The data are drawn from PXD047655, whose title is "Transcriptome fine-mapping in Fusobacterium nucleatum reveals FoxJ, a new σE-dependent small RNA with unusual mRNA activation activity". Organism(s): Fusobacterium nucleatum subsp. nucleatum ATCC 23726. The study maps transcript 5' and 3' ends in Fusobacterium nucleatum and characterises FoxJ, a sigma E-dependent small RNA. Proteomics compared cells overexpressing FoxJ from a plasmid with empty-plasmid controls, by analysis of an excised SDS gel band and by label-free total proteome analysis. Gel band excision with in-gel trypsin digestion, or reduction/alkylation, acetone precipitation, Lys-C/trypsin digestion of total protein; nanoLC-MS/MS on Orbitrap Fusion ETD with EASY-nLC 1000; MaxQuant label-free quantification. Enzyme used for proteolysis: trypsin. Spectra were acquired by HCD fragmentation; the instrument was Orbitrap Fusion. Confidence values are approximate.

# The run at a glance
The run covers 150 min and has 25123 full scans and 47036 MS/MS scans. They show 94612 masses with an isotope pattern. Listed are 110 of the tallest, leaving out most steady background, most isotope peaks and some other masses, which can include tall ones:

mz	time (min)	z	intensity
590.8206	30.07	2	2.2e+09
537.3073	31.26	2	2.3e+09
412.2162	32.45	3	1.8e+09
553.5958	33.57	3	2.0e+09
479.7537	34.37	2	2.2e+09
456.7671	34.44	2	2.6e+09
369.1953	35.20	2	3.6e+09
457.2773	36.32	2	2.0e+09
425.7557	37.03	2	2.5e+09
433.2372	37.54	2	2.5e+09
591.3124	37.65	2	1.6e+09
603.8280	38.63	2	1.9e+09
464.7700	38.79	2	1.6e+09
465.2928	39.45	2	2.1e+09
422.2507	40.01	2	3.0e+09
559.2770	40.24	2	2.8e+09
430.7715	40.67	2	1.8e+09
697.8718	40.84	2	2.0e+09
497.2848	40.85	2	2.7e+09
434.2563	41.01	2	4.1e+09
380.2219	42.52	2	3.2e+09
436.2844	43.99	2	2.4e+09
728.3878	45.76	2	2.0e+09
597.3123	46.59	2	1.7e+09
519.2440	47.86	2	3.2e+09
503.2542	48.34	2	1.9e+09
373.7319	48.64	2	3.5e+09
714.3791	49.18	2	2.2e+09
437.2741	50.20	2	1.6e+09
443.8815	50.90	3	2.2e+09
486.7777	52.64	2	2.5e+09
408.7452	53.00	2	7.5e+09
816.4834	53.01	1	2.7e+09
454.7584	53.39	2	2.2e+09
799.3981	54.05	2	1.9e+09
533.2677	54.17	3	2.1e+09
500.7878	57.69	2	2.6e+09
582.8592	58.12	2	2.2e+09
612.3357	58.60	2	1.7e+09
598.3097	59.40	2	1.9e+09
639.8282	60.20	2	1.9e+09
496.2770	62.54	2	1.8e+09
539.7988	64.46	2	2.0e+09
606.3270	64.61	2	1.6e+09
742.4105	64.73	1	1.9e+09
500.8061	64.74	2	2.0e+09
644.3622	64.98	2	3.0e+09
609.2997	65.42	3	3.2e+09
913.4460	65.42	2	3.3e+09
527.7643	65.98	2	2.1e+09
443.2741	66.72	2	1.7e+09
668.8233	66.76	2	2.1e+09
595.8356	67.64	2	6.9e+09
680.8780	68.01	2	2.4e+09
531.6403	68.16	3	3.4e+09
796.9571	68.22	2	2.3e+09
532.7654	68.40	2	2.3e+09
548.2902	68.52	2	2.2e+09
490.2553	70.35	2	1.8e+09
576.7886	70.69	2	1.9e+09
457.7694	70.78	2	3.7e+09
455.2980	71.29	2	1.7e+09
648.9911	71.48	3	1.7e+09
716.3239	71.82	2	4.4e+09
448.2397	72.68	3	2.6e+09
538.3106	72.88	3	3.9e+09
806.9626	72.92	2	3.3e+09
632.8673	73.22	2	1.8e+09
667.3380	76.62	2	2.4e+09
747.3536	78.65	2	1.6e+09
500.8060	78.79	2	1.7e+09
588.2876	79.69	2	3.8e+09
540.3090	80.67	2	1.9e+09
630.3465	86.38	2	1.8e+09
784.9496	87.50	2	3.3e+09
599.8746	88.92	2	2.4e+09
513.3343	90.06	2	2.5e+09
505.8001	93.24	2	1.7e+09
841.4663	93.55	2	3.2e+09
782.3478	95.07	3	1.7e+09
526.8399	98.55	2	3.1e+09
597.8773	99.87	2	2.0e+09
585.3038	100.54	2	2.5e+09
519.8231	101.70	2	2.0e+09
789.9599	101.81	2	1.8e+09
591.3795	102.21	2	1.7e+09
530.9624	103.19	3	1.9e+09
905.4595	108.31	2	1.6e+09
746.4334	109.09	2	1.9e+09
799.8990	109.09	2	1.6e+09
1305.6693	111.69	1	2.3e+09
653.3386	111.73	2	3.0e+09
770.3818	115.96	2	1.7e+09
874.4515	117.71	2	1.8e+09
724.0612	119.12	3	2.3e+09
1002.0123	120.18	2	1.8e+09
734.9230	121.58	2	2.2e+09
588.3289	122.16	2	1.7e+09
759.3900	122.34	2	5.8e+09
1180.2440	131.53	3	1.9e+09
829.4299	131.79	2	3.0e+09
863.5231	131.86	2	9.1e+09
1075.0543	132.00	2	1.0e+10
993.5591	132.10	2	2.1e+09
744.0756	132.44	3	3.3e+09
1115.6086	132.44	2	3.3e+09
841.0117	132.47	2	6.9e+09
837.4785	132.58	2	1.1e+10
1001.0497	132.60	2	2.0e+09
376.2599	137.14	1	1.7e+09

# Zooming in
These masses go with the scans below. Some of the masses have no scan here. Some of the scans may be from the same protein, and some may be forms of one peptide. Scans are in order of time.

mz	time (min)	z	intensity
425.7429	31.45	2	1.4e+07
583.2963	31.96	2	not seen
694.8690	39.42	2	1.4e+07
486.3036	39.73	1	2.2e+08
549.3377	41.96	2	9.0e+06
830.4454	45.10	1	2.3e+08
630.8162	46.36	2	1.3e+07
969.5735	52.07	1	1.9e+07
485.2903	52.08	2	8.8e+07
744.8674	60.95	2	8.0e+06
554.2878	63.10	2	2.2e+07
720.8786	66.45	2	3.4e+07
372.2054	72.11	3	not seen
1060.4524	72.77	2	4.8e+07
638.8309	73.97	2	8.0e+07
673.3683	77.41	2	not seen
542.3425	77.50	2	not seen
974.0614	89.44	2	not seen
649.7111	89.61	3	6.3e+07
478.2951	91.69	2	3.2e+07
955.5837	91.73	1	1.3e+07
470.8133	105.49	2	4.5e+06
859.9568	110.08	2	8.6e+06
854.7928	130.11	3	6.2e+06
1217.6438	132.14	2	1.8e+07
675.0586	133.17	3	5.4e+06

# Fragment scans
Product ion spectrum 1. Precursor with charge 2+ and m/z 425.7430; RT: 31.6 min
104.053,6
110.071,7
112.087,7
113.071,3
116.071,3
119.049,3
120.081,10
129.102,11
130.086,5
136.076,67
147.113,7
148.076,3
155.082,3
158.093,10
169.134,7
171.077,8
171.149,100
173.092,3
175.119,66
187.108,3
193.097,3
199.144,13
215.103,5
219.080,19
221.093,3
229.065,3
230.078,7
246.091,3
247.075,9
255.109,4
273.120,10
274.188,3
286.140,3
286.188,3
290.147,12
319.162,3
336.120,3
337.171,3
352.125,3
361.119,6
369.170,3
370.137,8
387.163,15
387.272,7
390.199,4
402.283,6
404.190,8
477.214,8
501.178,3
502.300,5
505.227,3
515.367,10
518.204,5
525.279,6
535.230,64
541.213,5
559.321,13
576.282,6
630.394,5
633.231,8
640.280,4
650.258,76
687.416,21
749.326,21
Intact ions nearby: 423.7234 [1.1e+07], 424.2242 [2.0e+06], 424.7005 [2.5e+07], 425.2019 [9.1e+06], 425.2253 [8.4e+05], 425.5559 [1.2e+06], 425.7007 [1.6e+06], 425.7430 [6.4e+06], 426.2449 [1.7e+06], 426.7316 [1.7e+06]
Best hit: YGDIVRK
Probability: 99%
Source protein: Glycosyltransferase, group 1 family protein (HMPREF0397_0702, D5RBW7)
Annotated peaks:
Y immonium 136.076
y6 687.416
y1-H2O 129.102
y4 515.367
y1 147.113
R-NH3 immonium 112.087
y3 402.283
y5 630.394
y1-NH3 130.086
a2 193.097
b2 221.093
b3 336.120
y2-NH3 286.188
Probably co-isolated: VVDMNDR, 2+, precursor 424.70. Ions: y1 175.119, b2 199.144, y2 290.147, y3 404.190, y4 535.230, y5 650.258, y6 749.326

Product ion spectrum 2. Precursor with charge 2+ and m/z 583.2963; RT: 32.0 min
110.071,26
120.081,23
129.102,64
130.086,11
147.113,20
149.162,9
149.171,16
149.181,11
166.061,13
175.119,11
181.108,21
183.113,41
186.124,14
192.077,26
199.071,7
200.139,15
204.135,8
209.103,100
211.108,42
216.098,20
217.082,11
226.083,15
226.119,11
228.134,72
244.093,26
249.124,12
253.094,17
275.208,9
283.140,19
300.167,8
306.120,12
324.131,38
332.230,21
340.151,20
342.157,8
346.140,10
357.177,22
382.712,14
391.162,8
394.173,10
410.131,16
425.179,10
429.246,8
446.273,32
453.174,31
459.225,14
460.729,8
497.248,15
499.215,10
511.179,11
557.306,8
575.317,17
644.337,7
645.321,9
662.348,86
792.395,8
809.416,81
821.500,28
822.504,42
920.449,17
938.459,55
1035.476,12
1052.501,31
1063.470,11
Best hit: LNEFSENGKK
Probability: 99%
Source protein: Glycosyltransferase, group 1 family protein (HMPREF0397_0702, D5RBW7)
Annotated peaks:
y6 662.348
y7 809.416
b2 228.134
y1-H2O 129.102
y8 938.459
b2-NH3 211.108
y4 446.273
y9 1052.501
NE internal 244.093
F immonium 120.081
b3 357.177
y3 332.230
y1 147.113
NE-CO internal 216.098
b3-NH3 340.151
y5 575.317
y8-H2O 920.449
NE-H2O internal 226.083
a2 200.139
GK internal 186.124
y9-NH3 1035.476
y1-NH3 130.086
SE internal 217.082
y2 275.208
y6-NH3 645.321
y8-H2O++ 460.729
y5-H2O 557.306
NEF internal 391.162
y4-NH3 429.246
NGK internal 300.167
y7-NH3 792.395
SE-H2O internal 199.071
y6-H2O 644.337

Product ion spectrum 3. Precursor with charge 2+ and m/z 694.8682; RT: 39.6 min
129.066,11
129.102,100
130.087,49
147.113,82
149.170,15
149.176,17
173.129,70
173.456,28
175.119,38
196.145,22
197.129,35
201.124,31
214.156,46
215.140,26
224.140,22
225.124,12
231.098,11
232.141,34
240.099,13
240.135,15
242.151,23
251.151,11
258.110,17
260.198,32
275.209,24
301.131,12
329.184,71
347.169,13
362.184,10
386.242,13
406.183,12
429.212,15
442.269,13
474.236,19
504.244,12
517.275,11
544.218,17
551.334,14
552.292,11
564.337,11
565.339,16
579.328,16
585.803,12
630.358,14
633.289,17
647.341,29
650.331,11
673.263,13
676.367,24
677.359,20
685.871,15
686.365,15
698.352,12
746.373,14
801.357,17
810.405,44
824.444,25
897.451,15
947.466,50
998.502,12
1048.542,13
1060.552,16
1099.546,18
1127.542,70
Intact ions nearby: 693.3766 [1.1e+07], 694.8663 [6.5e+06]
Best hit: SIQIHYGADEKK
Probability: 90%
Source protein: Glycosyltransferase, group 1 family protein (HMPREF0397_0702, D5RBW7)
Annotated peaks:
y1-H2O 129.102
y1 147.113
b3 329.184
a2 173.129
y8 947.466
y1-NH3 130.087
y7 810.405
b2 201.124
y6 647.341
y2 275.209
y8++ 474.236
y9 1060.552
b5 579.328
a5 551.334
y3-H2O 386.242
b4 442.269
y10-H2O++ 585.803

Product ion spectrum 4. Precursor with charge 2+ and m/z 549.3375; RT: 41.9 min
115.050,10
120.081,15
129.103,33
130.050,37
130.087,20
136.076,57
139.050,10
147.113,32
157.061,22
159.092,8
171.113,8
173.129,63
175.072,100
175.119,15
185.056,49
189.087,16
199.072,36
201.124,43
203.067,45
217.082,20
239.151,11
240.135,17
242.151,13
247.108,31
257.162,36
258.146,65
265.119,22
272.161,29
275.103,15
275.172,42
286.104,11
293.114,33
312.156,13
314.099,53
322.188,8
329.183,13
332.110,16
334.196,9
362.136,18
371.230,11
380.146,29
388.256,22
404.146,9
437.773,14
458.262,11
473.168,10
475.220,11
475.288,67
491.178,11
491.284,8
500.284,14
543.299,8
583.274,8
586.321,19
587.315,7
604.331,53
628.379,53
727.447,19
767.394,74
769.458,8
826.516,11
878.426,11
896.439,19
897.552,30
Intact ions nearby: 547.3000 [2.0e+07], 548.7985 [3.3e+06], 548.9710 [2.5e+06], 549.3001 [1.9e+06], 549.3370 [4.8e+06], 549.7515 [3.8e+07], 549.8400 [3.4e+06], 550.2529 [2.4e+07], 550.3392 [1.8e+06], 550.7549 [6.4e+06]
Best hit: TVAVVPVERK
Probability: 99%
Source protein: Inner membrane protein CreD (HMPREF0397_1237, D5RDF2)
Annotated peaks:
a2 173.129
y5 628.379
b2 201.124
y1-H2O 129.103
y1 147.113
y8 897.552
b3 272.161
y1-NH3 130.087
y6 727.447
y7 826.516
b4 371.230
Probably co-isolated: DSEYESLQK, 2+, precursor 549.75. Ions: b2 203.067, y2 275.172, b3 332.110, y3 388.256, y4 475.288, y5 604.331, y6 767.394, y7 896.439

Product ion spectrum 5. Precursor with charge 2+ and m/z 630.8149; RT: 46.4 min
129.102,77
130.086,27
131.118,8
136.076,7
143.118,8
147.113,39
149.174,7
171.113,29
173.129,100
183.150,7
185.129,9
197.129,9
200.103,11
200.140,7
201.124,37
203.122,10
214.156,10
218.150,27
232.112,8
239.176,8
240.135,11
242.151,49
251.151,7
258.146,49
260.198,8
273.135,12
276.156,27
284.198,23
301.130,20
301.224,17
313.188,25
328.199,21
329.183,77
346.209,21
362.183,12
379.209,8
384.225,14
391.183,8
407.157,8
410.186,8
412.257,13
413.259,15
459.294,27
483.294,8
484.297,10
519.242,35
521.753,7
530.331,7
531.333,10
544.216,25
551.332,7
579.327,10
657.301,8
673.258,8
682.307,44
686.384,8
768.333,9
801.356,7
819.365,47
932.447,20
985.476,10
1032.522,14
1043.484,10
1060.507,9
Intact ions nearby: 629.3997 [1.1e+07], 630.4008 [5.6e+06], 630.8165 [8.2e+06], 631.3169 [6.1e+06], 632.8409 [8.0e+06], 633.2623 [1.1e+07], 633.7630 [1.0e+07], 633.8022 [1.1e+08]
Against scan 3, this peptide measures about 128.11 Da lighter. The peaks in common include that scan's b2, b3, b5 and y1. Shifted by that mass, divided by the ion's charge: scan 3's y6 to 519.242 (y5 here), y7 to 682.307 (y6 here), y8 to 819.365 (y7 here), y8++ to 410.186 (y7++ here), y9 to 932.447 (y8 here).
Best hit: SIQIHYGADEK
Probability: 99%
Source protein: Glycosyltransferase, group 1 family protein (HMPREF0397_0702, D5RBW7)
Annotated peaks:
a2 173.129
y1-H2O 129.102
b3 329.183
y2-H2O 258.146
IQ internal 242.151
y7 819.365
y6 682.307
y1 147.113
b2 201.124
y5 519.242
y1-NH3 130.086
y2 276.156
y8 932.447
HY internal 301.130
HY-CO internal 273.135
b5 579.327
b9 985.476
y9-NH3 1043.484
IQ-CO internal 214.156
y9 1060.507
QIH internal 379.209
YGAD internal 407.157
y3 391.183
y7++ 410.186
a5 551.332
IH internal 251.151
y7-H2O 801.356
Y immonium 136.076
y9-H2O++ 521.753

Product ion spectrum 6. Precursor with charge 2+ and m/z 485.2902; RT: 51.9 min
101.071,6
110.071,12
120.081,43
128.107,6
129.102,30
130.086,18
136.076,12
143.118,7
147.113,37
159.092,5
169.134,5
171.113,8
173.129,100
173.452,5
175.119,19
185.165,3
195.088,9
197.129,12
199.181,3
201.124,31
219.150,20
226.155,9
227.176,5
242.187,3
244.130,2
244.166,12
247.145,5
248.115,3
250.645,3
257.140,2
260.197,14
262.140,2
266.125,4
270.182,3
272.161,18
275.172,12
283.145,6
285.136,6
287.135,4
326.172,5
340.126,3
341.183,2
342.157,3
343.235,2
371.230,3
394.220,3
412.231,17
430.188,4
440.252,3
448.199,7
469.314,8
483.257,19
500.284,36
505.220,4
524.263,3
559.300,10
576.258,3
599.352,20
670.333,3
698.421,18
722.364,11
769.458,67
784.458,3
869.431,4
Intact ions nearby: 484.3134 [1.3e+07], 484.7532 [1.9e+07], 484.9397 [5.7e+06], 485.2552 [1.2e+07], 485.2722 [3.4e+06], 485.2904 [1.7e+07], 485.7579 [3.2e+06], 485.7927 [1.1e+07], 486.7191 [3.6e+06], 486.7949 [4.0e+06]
Compared with scan 4, this peptide measures about 128.09 Da lighter. The peaks in common include that scan's b2, b3 and b4. Shifted by that mass: scan 4's y5 to 500.284 (y4 here), y6 to 599.352 (y5 here), y7 to 698.421 (y6 here), y8 to 769.458 (y7 here).
Best hit: TVAVVPVER
Probability: 99%
Source protein: Inner membrane protein CreD (HMPREF0397_1237, D5RDF2)
Annotated peaks:
a2 173.129
y7 769.458
y4 500.284
b2 201.124
y5 599.352
y4-NH3 483.257
y1 175.119
y6 698.421
b3 272.161
a3 244.166
VP internal 197.129
VA internal 171.113
VA-CO internal 143.118
VP-CO internal 169.134
PVE internal 326.172
y2-NH3 287.135
y4++ 250.645
VAV internal 270.182
b4 371.230
a4 343.235
Probably co-isolated: VFYFHGAK, 2+, precursor 484.75. Ions: y1 147.113, b2 247.145, y3 275.172, y4 412.231, y5 559.300, y6 722.364, y7 869.431

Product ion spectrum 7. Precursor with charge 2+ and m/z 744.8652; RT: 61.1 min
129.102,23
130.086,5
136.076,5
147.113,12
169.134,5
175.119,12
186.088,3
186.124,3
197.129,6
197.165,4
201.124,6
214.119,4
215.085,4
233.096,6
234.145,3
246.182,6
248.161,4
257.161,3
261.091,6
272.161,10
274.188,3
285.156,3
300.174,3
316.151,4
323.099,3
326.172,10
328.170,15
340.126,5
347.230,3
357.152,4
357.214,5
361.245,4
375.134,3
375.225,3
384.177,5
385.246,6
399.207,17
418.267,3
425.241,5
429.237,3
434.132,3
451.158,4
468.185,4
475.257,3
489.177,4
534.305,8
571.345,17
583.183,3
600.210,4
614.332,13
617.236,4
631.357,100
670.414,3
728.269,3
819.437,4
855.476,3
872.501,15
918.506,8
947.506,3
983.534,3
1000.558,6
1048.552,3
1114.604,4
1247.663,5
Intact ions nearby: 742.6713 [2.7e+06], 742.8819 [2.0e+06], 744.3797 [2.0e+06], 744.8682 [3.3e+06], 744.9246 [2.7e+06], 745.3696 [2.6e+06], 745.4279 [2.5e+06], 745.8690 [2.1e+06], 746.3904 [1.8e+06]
Best hit: MENNQQIPPYVR
Probability: 99%
Source protein: Inner membrane protein CreD (HMPREF0397_1237, D5RDF2)
Annotated peaks:
y5 631.357
y7 872.501
y5-NH3 614.332
y1 175.119
y4 534.305
y8 1000.558
b2 261.091
a2 233.096
Y immonium 136.076
y9 1114.604
b5 617.236
NNQ internal 357.152
b5-NH3 600.210
b4 489.177
y2 274.188
b3 375.134
y7-NH3 855.476
y2-NH3 257.161
b6-NH3 728.269
y8-NH3 983.534

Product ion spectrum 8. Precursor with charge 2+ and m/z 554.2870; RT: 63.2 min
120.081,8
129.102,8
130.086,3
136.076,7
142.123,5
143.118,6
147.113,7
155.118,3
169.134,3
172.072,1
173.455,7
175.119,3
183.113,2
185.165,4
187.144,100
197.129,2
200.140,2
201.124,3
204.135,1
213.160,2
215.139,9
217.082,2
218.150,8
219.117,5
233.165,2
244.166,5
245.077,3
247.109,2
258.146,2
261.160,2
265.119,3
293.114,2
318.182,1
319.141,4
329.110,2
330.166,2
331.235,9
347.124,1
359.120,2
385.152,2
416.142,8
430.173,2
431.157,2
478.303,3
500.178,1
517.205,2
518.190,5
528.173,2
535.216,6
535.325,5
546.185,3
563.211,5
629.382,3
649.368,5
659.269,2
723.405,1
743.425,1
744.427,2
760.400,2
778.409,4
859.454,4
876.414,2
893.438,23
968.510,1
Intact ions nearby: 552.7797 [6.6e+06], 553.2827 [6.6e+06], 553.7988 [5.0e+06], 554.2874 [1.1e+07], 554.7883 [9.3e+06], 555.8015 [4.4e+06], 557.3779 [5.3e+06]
Best hit: TIDENGFLAK
Probability: 99%
Source protein: Inner membrane protein CreD (HMPREF0397_1237, D5RDF2)
Annotated peaks:
a2 187.144
y8 893.438
y3 331.235
b2 215.139
y2 218.150
DENG internal 416.142
y1-H2O 129.102
F immonium 120.081
y1 147.113
y6 649.368
y5 535.325
NGF internal 319.141
y7 778.409
y1-NH3 130.086
DE internal 245.077
y4 478.303
y2-NH3 201.124
FL-CO internal 233.165
y7-H2O 760.400
b3 330.166
y8-NH3 876.414
DE-CO internal 217.082
FL internal 261.160
b2-H2O 197.129
DEN internal 359.120
y2-H2O 200.140
GFL internal 318.182
NG internal 172.072

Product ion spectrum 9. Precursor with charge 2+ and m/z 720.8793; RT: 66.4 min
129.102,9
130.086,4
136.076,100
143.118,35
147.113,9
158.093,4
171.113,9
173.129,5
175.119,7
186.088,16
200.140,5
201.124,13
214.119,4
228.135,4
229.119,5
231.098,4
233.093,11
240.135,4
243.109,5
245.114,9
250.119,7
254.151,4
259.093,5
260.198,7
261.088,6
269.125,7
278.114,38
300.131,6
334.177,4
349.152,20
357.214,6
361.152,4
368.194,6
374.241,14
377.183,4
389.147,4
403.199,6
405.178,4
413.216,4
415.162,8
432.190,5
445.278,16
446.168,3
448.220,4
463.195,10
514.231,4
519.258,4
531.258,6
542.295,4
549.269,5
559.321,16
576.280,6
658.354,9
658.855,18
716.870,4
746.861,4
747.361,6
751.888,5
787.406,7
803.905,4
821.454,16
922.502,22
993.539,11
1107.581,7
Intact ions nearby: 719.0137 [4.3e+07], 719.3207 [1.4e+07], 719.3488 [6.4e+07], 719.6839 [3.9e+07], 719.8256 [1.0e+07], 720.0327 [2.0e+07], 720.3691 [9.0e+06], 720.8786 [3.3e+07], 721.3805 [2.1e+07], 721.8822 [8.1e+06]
Best hit: GIYNATVYNANIK
Probability: 99%
Source protein: Inner membrane protein CreD (HMPREF0397_1237, D5RDF2)
Annotated peaks:
Y immonium 136.076
YN internal 278.114
a2 143.118
y8 922.502
YNA internal 349.152
y5 559.321
y7 821.454
NA internal 186.088
y4 445.278
y3 374.241
TV internal 201.124
y9 993.539
YNAN internal 463.195
y1 147.113
b2 171.113
y1-H2O 129.102
y10 1107.581
y2 260.198
YN-CO internal 250.119
NAN internal 300.131
y3-NH3 357.214
NI-CO internal 200.140
TV-CO internal 173.129
NA-CO internal 158.093
NI internal 228.135
NANI internal 413.216
VYN internal 377.183
y1-NH3 130.086
b4 448.220
b5 519.258
b3 334.177
y5-NH3 542.295

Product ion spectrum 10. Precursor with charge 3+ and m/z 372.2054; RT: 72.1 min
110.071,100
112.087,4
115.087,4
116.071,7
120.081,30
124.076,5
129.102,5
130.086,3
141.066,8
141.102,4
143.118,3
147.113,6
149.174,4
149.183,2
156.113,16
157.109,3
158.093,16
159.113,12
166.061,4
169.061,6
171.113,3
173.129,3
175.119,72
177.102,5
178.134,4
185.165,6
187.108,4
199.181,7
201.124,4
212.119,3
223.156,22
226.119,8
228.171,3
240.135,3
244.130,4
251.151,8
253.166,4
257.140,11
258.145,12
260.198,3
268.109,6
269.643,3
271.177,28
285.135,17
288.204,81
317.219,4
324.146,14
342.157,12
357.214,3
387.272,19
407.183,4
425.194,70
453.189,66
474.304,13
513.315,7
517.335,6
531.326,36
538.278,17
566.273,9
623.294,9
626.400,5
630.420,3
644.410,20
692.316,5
Best hit: EGFHIGSVLR
Probability: 99%
Source protein: Glycosyltransferase, group 1 family protein (HMPREF0397_0702, D5RBW7)
Annotated peaks:
H immonium 110.071
y2 288.204
y1 175.119
b4-H2O 453.189
y5 531.326
F immonium 120.081
y2-NH3 271.177
HI-CO internal 223.156
y6 644.410
y3 387.272
FH internal 285.135
y1-NH3 158.093
y4 474.304
GFH internal 342.157
IGS internal 258.145
SV-CO internal 159.113
FH-CO internal 257.140
b6-H2O 623.294
b5-H2O 566.273
GSV-H2O internal 226.119
HI internal 251.151
y5-H2O 513.315
b2-H2O 169.061
y6-H2O 626.400
R-NH3 immonium 112.087
SV internal 187.108
GSV internal 244.130
IG-CO internal 143.118
y1-H2O 157.109
IGSV internal 357.214
IGS-H2O internal 240.135
IG internal 171.113

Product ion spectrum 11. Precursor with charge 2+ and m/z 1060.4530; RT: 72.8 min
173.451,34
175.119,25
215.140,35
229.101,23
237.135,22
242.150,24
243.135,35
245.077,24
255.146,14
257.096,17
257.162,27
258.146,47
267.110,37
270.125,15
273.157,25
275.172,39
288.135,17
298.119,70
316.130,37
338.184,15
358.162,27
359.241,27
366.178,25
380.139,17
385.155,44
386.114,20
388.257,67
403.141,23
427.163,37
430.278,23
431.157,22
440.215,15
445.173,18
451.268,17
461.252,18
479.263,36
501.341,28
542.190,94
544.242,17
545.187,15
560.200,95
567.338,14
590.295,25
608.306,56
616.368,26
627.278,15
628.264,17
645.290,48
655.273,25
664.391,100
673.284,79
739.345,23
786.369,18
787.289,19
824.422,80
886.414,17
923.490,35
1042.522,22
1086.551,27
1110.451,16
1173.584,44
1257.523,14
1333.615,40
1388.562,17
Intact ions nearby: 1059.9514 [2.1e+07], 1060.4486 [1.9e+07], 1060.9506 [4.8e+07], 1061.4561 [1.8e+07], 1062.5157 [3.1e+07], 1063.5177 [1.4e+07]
Best hit: no reliable match

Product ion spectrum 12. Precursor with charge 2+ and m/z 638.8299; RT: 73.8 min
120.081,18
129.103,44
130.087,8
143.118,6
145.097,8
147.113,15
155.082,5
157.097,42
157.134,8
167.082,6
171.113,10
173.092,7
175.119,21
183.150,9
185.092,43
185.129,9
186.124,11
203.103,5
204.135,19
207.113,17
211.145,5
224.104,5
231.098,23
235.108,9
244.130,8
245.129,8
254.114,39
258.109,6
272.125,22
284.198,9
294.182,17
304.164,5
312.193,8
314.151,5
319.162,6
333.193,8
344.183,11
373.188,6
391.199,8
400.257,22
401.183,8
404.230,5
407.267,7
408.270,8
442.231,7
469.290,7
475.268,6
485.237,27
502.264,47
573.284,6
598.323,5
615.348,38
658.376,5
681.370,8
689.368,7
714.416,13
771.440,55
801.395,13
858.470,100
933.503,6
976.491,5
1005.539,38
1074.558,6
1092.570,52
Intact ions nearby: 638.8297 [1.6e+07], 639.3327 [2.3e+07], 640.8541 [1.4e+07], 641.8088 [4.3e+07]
Best hit: SPSFSGVLPTER
Probability: 99%
Source protein: Inner membrane protein CreD (HMPREF0397_1237, D5RDF2)
Annotated peaks:
y8 858.470
y7 771.440
y10 1092.570
y4 502.264
b2 185.092
a2 157.097
b3-H2O 254.114
y9 1005.539
y5 615.348
y4-NH3 485.237
TE internal 231.098
b3 272.125
y1 175.119
F immonium 120.081
LPT-H2O internal 294.182
SF-CO internal 207.113
y6 714.416
SF internal 235.108
LP-CO internal 183.150
FSGV internal 391.199
a3 244.130
LPT internal 312.193
b4-H2O 401.183
b2-H2O 167.082
y10-H2O 1074.558
y5-NH3 598.323
LP internal 211.145
y2 304.164
TE-CO internal 203.103

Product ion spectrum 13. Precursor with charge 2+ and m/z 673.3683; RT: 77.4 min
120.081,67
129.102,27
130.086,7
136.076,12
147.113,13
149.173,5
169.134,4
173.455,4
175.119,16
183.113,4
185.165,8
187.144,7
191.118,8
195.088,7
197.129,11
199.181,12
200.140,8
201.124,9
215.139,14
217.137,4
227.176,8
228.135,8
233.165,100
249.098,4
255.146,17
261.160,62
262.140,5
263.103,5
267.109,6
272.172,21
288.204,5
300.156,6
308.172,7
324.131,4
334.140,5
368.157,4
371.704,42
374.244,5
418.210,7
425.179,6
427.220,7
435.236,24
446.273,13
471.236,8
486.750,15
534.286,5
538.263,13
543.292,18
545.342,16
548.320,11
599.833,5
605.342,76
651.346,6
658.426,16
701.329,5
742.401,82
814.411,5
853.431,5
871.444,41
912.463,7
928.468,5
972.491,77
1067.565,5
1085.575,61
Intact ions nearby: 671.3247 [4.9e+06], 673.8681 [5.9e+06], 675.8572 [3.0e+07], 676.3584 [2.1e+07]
Best hit: FLLTEHGIYPR
Probability: 99%
Source protein: Glycosyltransferase, group 1 family protein (HMPREF0397_0702, D5RBW7)
Annotated peaks:
a2 233.165
y6 742.401
y8 972.491
y5 605.342
F immonium 120.081
b2 261.160
y9 1085.575
y6++ 371.704
y7 871.444
y3 435.236
y2 272.172
y9++ 543.292
y2-NH3 255.146
y1 175.119
y8++ 486.750
LT internal 215.139
Y immonium 136.076
LL-CO internal 199.181
LT-H2O internal 197.129
y4 548.320
LL internal 227.176
HGIY internal 471.236
LT-CO internal 187.144
y3-NH3 418.210
HG internal 195.088
y7-H2O++ 427.220
HGI internal 308.172
EH internal 267.109
TEHG internal 425.179
y10++ 599.833
y7-H2O 853.431
b3 374.244
y9-H2O 1067.565
y9-H2O++ 534.286
TEH internal 368.157
EHG internal 324.131
EH-H2O internal 249.098

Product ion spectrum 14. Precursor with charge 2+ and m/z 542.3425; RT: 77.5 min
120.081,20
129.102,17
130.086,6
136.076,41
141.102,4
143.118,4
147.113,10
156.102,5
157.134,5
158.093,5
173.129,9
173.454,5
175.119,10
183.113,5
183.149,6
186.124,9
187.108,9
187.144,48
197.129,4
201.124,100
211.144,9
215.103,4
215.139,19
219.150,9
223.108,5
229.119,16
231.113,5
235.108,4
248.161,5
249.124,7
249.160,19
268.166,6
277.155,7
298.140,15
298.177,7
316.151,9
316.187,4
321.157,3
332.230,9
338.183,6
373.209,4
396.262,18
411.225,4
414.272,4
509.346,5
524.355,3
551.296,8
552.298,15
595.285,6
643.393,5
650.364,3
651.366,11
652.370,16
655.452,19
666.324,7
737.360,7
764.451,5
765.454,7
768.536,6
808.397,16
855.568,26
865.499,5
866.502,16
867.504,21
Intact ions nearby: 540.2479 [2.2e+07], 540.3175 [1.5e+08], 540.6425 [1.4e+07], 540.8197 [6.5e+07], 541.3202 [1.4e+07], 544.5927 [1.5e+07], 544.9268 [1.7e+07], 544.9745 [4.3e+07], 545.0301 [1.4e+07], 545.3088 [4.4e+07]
Best hit: DISILPLGKK
Probability: 99%
Source protein: Inner membrane protein CreD (HMPREF0397_1237, D5RDF2)
Annotated peaks:
a2 201.124
y8 855.568
y6 655.452
PLGK internal 396.262
y1-H2O 129.102
b2 229.119
b3-H2O 298.140
y1 147.113
y3 332.230
b3 316.151
PLG internal 268.166
y7 768.536
y1-NH3 130.086
b4-H2O 411.225

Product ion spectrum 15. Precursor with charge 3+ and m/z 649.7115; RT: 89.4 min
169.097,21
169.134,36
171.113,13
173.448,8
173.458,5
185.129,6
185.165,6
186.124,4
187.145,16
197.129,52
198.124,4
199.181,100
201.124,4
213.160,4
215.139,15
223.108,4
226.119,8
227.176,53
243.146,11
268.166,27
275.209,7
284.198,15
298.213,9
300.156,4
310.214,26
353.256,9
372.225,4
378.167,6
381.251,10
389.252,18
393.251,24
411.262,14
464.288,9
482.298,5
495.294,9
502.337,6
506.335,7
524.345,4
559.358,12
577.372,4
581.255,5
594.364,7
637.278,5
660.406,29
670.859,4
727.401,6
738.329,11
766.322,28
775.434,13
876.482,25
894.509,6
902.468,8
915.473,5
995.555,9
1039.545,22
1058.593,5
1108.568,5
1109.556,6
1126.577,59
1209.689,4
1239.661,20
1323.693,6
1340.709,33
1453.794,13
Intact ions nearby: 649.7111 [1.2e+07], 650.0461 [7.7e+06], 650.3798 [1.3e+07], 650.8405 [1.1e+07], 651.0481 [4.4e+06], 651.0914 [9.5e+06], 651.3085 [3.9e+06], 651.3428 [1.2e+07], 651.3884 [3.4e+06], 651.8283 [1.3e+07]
Best hit: IIAPVITISYTDTGINKK
Probability: 99%
Source protein: Inner membrane protein CreD (HMPREF0397_1237, D5RDF2)
Annotated peaks:
a2 199.181
y10 1126.577
b2 227.176
PV internal 197.129
PV-CO internal 169.134
y12 1340.709
y6 660.406
APV internal 268.166
PVI internal 310.214
y8 876.482
y9 1039.545
AP internal 169.097
y11 1239.661
y3 389.252
IT-CO internal 187.145
IT internal 215.139
PVIT internal 411.262
y13 1453.794
GI internal 171.113
y7 775.434
y5 559.358
NK internal 243.146
IAPV internal 381.251
b3 298.213
y2 275.209
y12-NH3 1323.693
y10-NH3 1109.556
IA internal 185.129
y13++ 727.401
VI-CO internal 185.165
y4 502.337
y10-H2O 1108.568
IS internal 201.124
PVITI internal 524.345
VI internal 213.160
y3-NH3 372.225
y12++ 670.859

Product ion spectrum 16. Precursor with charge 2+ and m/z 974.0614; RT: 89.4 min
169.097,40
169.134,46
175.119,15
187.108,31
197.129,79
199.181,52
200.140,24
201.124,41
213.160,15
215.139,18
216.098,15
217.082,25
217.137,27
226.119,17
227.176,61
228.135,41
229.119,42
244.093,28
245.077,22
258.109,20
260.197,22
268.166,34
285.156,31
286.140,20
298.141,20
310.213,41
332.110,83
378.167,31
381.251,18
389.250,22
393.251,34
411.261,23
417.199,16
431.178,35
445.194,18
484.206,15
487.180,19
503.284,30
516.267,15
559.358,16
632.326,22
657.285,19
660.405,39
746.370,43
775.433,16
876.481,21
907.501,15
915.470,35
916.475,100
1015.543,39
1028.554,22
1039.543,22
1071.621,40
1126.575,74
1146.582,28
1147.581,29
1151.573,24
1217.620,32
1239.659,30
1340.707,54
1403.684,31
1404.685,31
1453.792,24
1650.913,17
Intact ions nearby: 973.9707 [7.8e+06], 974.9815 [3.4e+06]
Same neutral mass as scan 15, in a different charge state and at about the same time. The peaks in common include scan 15's y6, y7, y8, y9, y10, y11, y12 and y13.
Best hit: IIAPVITISYTDTGINKK
Probability: 99%
Source protein: Inner membrane protein CreD (HMPREF0397_1237, D5RDF2)
Annotated peaks:
y10 1126.575
b2 227.176
y12 1340.707
a2 199.181
PVI internal 310.213
y6 660.405
APV internal 268.166
GIN internal 285.156
y11 1239.659
y13 1453.792
PVIT internal 411.261
y3 389.250
y9 1039.543
y8 876.481
IAPV internal 381.251
y7 775.433
y5 559.358

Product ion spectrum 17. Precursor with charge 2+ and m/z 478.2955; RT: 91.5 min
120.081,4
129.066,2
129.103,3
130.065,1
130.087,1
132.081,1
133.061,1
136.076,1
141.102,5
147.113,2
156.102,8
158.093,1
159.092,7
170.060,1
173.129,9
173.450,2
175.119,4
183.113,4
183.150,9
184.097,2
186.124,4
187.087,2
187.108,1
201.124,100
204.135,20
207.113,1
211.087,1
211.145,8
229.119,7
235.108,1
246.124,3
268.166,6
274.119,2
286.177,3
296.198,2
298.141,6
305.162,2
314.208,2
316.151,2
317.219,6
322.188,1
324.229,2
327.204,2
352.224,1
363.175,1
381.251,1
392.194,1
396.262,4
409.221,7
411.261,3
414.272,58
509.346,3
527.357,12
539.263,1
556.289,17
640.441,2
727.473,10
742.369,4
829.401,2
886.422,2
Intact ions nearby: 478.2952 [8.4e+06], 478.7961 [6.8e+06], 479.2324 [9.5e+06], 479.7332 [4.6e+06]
Against scan 14, the neutral mass is about 128.09 Da lighter. Shared peaks include that scan's b2, b3 and y1. Shifted by that mass: scan 14's y3 to 204.135 (y2 here), y6 to 527.357 (y5 here), y7 to 640.441 (y6 here), y8 to 727.473 (y7 here).
Best hit: DISILPLGK
Probability: 99%
Source protein: Inner membrane protein CreD (HMPREF0397_1237, D5RDF2)
Annotated peaks:
a2 201.124
y4 414.272
y2 204.135
y5 527.357
y7 727.473
LP-CO internal 183.150
LP internal 211.145
b2 229.119
y3 317.219
PLG internal 268.166
b3-H2O 298.141
y4-H2O 396.262
y2-H2O 186.124
y1-H2O 129.103
SILP internal 411.261
b3 316.151
y1 147.113
ISI internal 314.208
ILP internal 324.229
ISI-H2O internal 296.198
y6 640.441
LPLG internal 381.251
y1-NH3 130.087
y2-NH3 187.108
Probably co-isolated: AGSWFSFR, 2+, precursor 479.23. Ions: b2 129.066, y1 175.119, y2 322.188, y3 409.221, y4 556.289, y5 742.369, y6 829.401, y7 886.422

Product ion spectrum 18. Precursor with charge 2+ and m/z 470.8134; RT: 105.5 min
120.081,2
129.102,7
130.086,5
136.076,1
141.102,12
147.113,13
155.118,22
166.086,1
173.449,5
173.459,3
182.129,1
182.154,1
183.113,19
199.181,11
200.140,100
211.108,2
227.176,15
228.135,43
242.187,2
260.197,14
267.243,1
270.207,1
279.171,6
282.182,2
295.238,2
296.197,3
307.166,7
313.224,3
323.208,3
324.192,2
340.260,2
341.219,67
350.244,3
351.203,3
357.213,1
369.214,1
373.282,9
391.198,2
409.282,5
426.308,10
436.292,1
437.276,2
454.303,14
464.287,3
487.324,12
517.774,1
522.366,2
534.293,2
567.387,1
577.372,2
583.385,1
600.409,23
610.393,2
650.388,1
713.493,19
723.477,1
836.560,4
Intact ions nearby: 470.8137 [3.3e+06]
Best hit: NIILNLLK
Probability: 99%
Source protein: Glycosyltransferase, group 1 family protein (HMPREF0397_0702, D5RBW7)
Annotated peaks:
a2 200.140
b3 341.219
b2 228.135
y5 600.409
y6 713.493
II internal 227.176
b4 454.303
y2 260.197
y1 147.113
y4 487.324
II-CO internal 199.181
a4 426.308
y3 373.282
y1-H2O 129.102
y1-NH3 130.086
a3 313.224
b3-H2O 323.208
b3-NH3 324.192
b2-NH3 211.108
b4-NH3 437.276
y2-H2O 242.187
IIL internal 340.260
b4-H2O 436.292
y5-NH3 583.385

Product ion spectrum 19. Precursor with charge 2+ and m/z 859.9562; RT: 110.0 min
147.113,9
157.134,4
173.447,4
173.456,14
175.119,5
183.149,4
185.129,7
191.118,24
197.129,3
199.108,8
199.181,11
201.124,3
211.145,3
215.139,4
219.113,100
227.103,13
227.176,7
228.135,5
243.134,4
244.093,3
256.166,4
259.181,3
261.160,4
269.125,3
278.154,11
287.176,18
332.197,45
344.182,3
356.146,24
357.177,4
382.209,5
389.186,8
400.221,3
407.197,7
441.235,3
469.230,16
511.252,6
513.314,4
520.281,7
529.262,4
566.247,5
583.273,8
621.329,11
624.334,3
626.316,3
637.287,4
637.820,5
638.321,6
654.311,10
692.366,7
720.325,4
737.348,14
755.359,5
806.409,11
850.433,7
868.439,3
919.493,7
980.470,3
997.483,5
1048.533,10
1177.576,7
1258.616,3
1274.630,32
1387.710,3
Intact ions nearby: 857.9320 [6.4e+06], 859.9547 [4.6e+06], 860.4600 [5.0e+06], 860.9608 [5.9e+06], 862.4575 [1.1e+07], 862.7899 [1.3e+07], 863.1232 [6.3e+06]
Best hit: FAILPEELNATIEMK
Probability: 99%
Source protein: Inner membrane protein CreD (HMPREF0397_1237, D5RDF2)
Annotated peaks:
b2 219.113
b3 332.197
y11 1274.630
a2 191.118
PEE internal 356.146
LPEE internal 469.230
PE internal 227.103
y7 806.409
y2 278.154
y5 621.329
IL-CO internal 199.181
PEELNA internal 654.311
y9 1048.533
y1 147.113
PEELN internal 583.273
PE-CO internal 199.108
y3-H2O 389.186
y8 919.493
y4 520.281
y10 1177.576
y3 407.197
IL internal 227.176
y6 692.366
AI internal 185.129
y11++ M+1 638.321
y11++ 637.820
LN internal 228.135
EL internal 243.134
TI internal 215.139
ELN internal 357.177
LP-CO internal 183.149
AI-CO internal 157.134
LP internal 211.145
TIE internal 344.182
TI-H2O internal 197.129
y12 1387.710
LNAT internal 400.221

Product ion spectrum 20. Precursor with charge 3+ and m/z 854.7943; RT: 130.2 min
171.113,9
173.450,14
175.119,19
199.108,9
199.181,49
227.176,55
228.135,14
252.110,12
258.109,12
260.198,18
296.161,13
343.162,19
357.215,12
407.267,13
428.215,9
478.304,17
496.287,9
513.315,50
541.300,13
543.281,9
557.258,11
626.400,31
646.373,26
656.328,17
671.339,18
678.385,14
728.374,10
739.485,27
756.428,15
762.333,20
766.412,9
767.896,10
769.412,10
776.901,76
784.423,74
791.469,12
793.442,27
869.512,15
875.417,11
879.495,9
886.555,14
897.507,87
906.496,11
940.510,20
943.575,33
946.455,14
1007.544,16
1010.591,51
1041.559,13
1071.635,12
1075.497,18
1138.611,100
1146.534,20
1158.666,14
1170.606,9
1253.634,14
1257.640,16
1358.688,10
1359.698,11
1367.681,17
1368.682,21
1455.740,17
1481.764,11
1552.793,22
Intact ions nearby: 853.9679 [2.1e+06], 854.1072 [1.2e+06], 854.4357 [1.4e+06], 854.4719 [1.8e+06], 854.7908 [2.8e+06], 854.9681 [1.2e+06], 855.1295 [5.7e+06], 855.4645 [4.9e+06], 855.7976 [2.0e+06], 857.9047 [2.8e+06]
Best hit: KDIGEAGLIIPPTSYTDLAEAFLK
Probability: 99%
Source protein: Glycosyltransferase, group 1 family protein (HMPREF0397_0702, D5RBW7)
Annotated peaks:
b9 897.507
y14++ 776.901
b8 784.423
LI internal 227.176
b10 1010.591
LI-CO internal 199.181
y14 1552.793
b7 671.339
y2 260.198
y4 478.304
y13 1455.740
y11 1257.640
y9 1007.544
a9 869.512
a8 756.428
y6 678.385
y3 407.267
PPT internal 296.161
b3 357.215
y7 791.469
y8 906.496
y12 M+1 1359.698
y14-H2O++ 767.896
b15-H2O++ 769.412
y13++ 728.374
y12 1358.688
b9-H2O 879.495
y10 1170.606
IG internal 171.113
b8-H2O 766.412
b4-NH3++ 199.108
b5 543.281
Probably co-isolated: AGEADLVIAGGTESMSGAGFILPGAIR, 3+, precursor 854.11. Ions: y1 175.119, b3 258.109, y5 513.315, b6 557.258, y6 626.400, b7 656.328, y7 739.485, y8 886.555, y9 943.575, y11 1071.635, y12 1158.666

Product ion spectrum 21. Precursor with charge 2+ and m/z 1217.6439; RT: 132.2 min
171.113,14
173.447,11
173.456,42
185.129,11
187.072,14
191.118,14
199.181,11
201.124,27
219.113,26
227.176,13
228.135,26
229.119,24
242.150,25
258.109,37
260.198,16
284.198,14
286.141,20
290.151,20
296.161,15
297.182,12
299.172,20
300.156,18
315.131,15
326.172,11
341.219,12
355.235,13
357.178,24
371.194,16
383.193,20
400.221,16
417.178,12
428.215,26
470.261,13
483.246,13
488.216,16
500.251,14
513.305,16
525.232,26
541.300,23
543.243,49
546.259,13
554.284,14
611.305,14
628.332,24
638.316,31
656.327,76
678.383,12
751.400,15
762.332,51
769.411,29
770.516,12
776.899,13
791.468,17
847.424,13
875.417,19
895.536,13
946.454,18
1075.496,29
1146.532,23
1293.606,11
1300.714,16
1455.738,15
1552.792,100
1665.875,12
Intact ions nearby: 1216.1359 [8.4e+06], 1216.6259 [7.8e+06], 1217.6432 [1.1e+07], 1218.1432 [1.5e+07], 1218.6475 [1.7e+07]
Relative to scan 20, the neutral mass is about 128.09 Da lighter. Recurring here: that scan's y2, y6, y7, y13, y14 and y14++. Shifted by that mass: that scan's b7 to 543.243 (b6 here), b8 to 656.327 (b7 here), b9 to 769.411 (b8 here).
Best hit: DIGEAGLIIPPTSYTDLAEAFLK
Probability: 90%
Source protein: Glycosyltransferase, group 1 family protein (HMPREF0397_0702, D5RBW7)
Annotated peaks:
y14 1552.792
b7 656.327
b6 543.243
GEA internal 258.109
b7-H2O 638.316
b8 769.411
a2 201.124
b6-H2O 525.232
AGL internal 242.150
b2 229.119
a7 628.332
PPTS internal 383.193
b3 286.141
IGE internal 300.156
y7 791.468
y2 260.198
IGEA internal 371.194
y13 1455.738
PPT internal 296.161
b8-H2O 751.400
GEAG internal 315.131
GLI internal 284.198
AGLI internal 355.235
PPTSY internal 546.259
y14++ 776.899
y6 678.383
y15 1665.875

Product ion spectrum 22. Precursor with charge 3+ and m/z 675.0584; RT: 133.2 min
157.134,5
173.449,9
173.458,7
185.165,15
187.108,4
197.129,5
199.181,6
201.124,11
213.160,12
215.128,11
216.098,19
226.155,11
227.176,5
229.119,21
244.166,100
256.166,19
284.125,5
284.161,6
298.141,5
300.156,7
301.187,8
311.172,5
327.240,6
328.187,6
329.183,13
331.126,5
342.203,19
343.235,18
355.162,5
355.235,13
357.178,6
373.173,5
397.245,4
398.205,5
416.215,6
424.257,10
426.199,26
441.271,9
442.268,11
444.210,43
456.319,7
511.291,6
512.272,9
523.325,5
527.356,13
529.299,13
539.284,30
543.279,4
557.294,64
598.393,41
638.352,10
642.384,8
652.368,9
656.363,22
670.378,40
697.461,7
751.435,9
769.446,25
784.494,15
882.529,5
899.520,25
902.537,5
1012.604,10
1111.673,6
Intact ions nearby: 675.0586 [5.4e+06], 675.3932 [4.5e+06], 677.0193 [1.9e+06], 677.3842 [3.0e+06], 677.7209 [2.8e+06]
Best hit: none found

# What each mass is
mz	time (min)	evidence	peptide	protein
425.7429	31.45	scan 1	YGDIVRK	Glycosyltransferase, group 1 family protein (D5RBW7)
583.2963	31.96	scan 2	LNEFSENGKK	Glycosyltransferase, group 1 family protein (D5RBW7)
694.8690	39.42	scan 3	SIQIHYGADEKK	Glycosyltransferase, group 1 family protein (D5RBW7)
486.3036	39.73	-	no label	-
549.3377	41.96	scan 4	TVAVVPVERK	Inner membrane protein CreD (D5RDF2)
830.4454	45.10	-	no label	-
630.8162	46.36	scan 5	SIQIHYGADEK	Glycosyltransferase, group 1 family protein (D5RBW7)
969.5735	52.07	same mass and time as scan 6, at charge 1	TVAVVPVER	Inner membrane protein CreD (D5RDF2)
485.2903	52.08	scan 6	TVAVVPVER	Inner membrane protein CreD (D5RDF2)
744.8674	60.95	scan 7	MENNQQIPPYVR	Inner membrane protein CreD (D5RDF2)
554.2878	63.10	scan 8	TIDENGFLAK	Inner membrane protein CreD (D5RDF2)
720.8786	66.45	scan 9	GIYNATVYNANIK	Inner membrane protein CreD (D5RDF2)
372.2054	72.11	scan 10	EGFHIGSVLR	Glycosyltransferase, group 1 family protein (D5RBW7)
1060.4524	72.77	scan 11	no label	-
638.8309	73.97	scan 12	SPSFSGVLPTER	Inner membrane protein CreD (D5RDF2)
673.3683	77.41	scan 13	FLLTEHGIYPR	Glycosyltransferase, group 1 family protein (D5RBW7)
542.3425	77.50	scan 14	DISILPLGKK	Inner membrane protein CreD (D5RDF2)
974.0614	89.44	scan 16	IIAPVITISYTDTGINKK	Inner membrane protein CreD (D5RDF2)
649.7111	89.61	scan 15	IIAPVITISYTDTGINKK	Inner membrane protein CreD (D5RDF2)
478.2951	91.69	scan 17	DISILPLGK	Inner membrane protein CreD (D5RDF2)
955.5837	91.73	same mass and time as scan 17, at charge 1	DISILPLGK	Inner membrane protein CreD (D5RDF2)
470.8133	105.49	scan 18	NIILNLLK	Glycosyltransferase, group 1 family protein (D5RBW7)
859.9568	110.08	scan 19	FAILPEELNATIEMK	Inner membrane protein CreD (D5RDF2)
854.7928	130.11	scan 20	KDIGEAGLIIPPTSYTDLAEAFLK	Glycosyltransferase, group 1 family protein (D5RBW7)
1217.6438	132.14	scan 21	DIGEAGLIIPPTSYTDLAEAFLK	Glycosyltransferase, group 1 family protein (D5RBW7)
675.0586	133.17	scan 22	no label	-

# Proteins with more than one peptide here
- Scans 1, 2, 3, 5, 10, 13, 18, 20 and 21: 9 peptides of Glycosyltransferase, group 1 family protein (HMPREF0397_0702, D5RBW7). These scans cover residues 156-163, 198-208, 255-266, 279-285, 288-297, 409-432 and 440-449 of its 473 residues.
- Scans 4, 6, 7, 8, 9, 12, 14, 15, 16, 17 and 19: 10 peptides of Inner membrane protein CreD (HMPREF0397_1237, D5RDF2). These scans cover residues 1-12, 67-84, 92-116, 123-135, 226-235 and 246-267 of its 472 residues.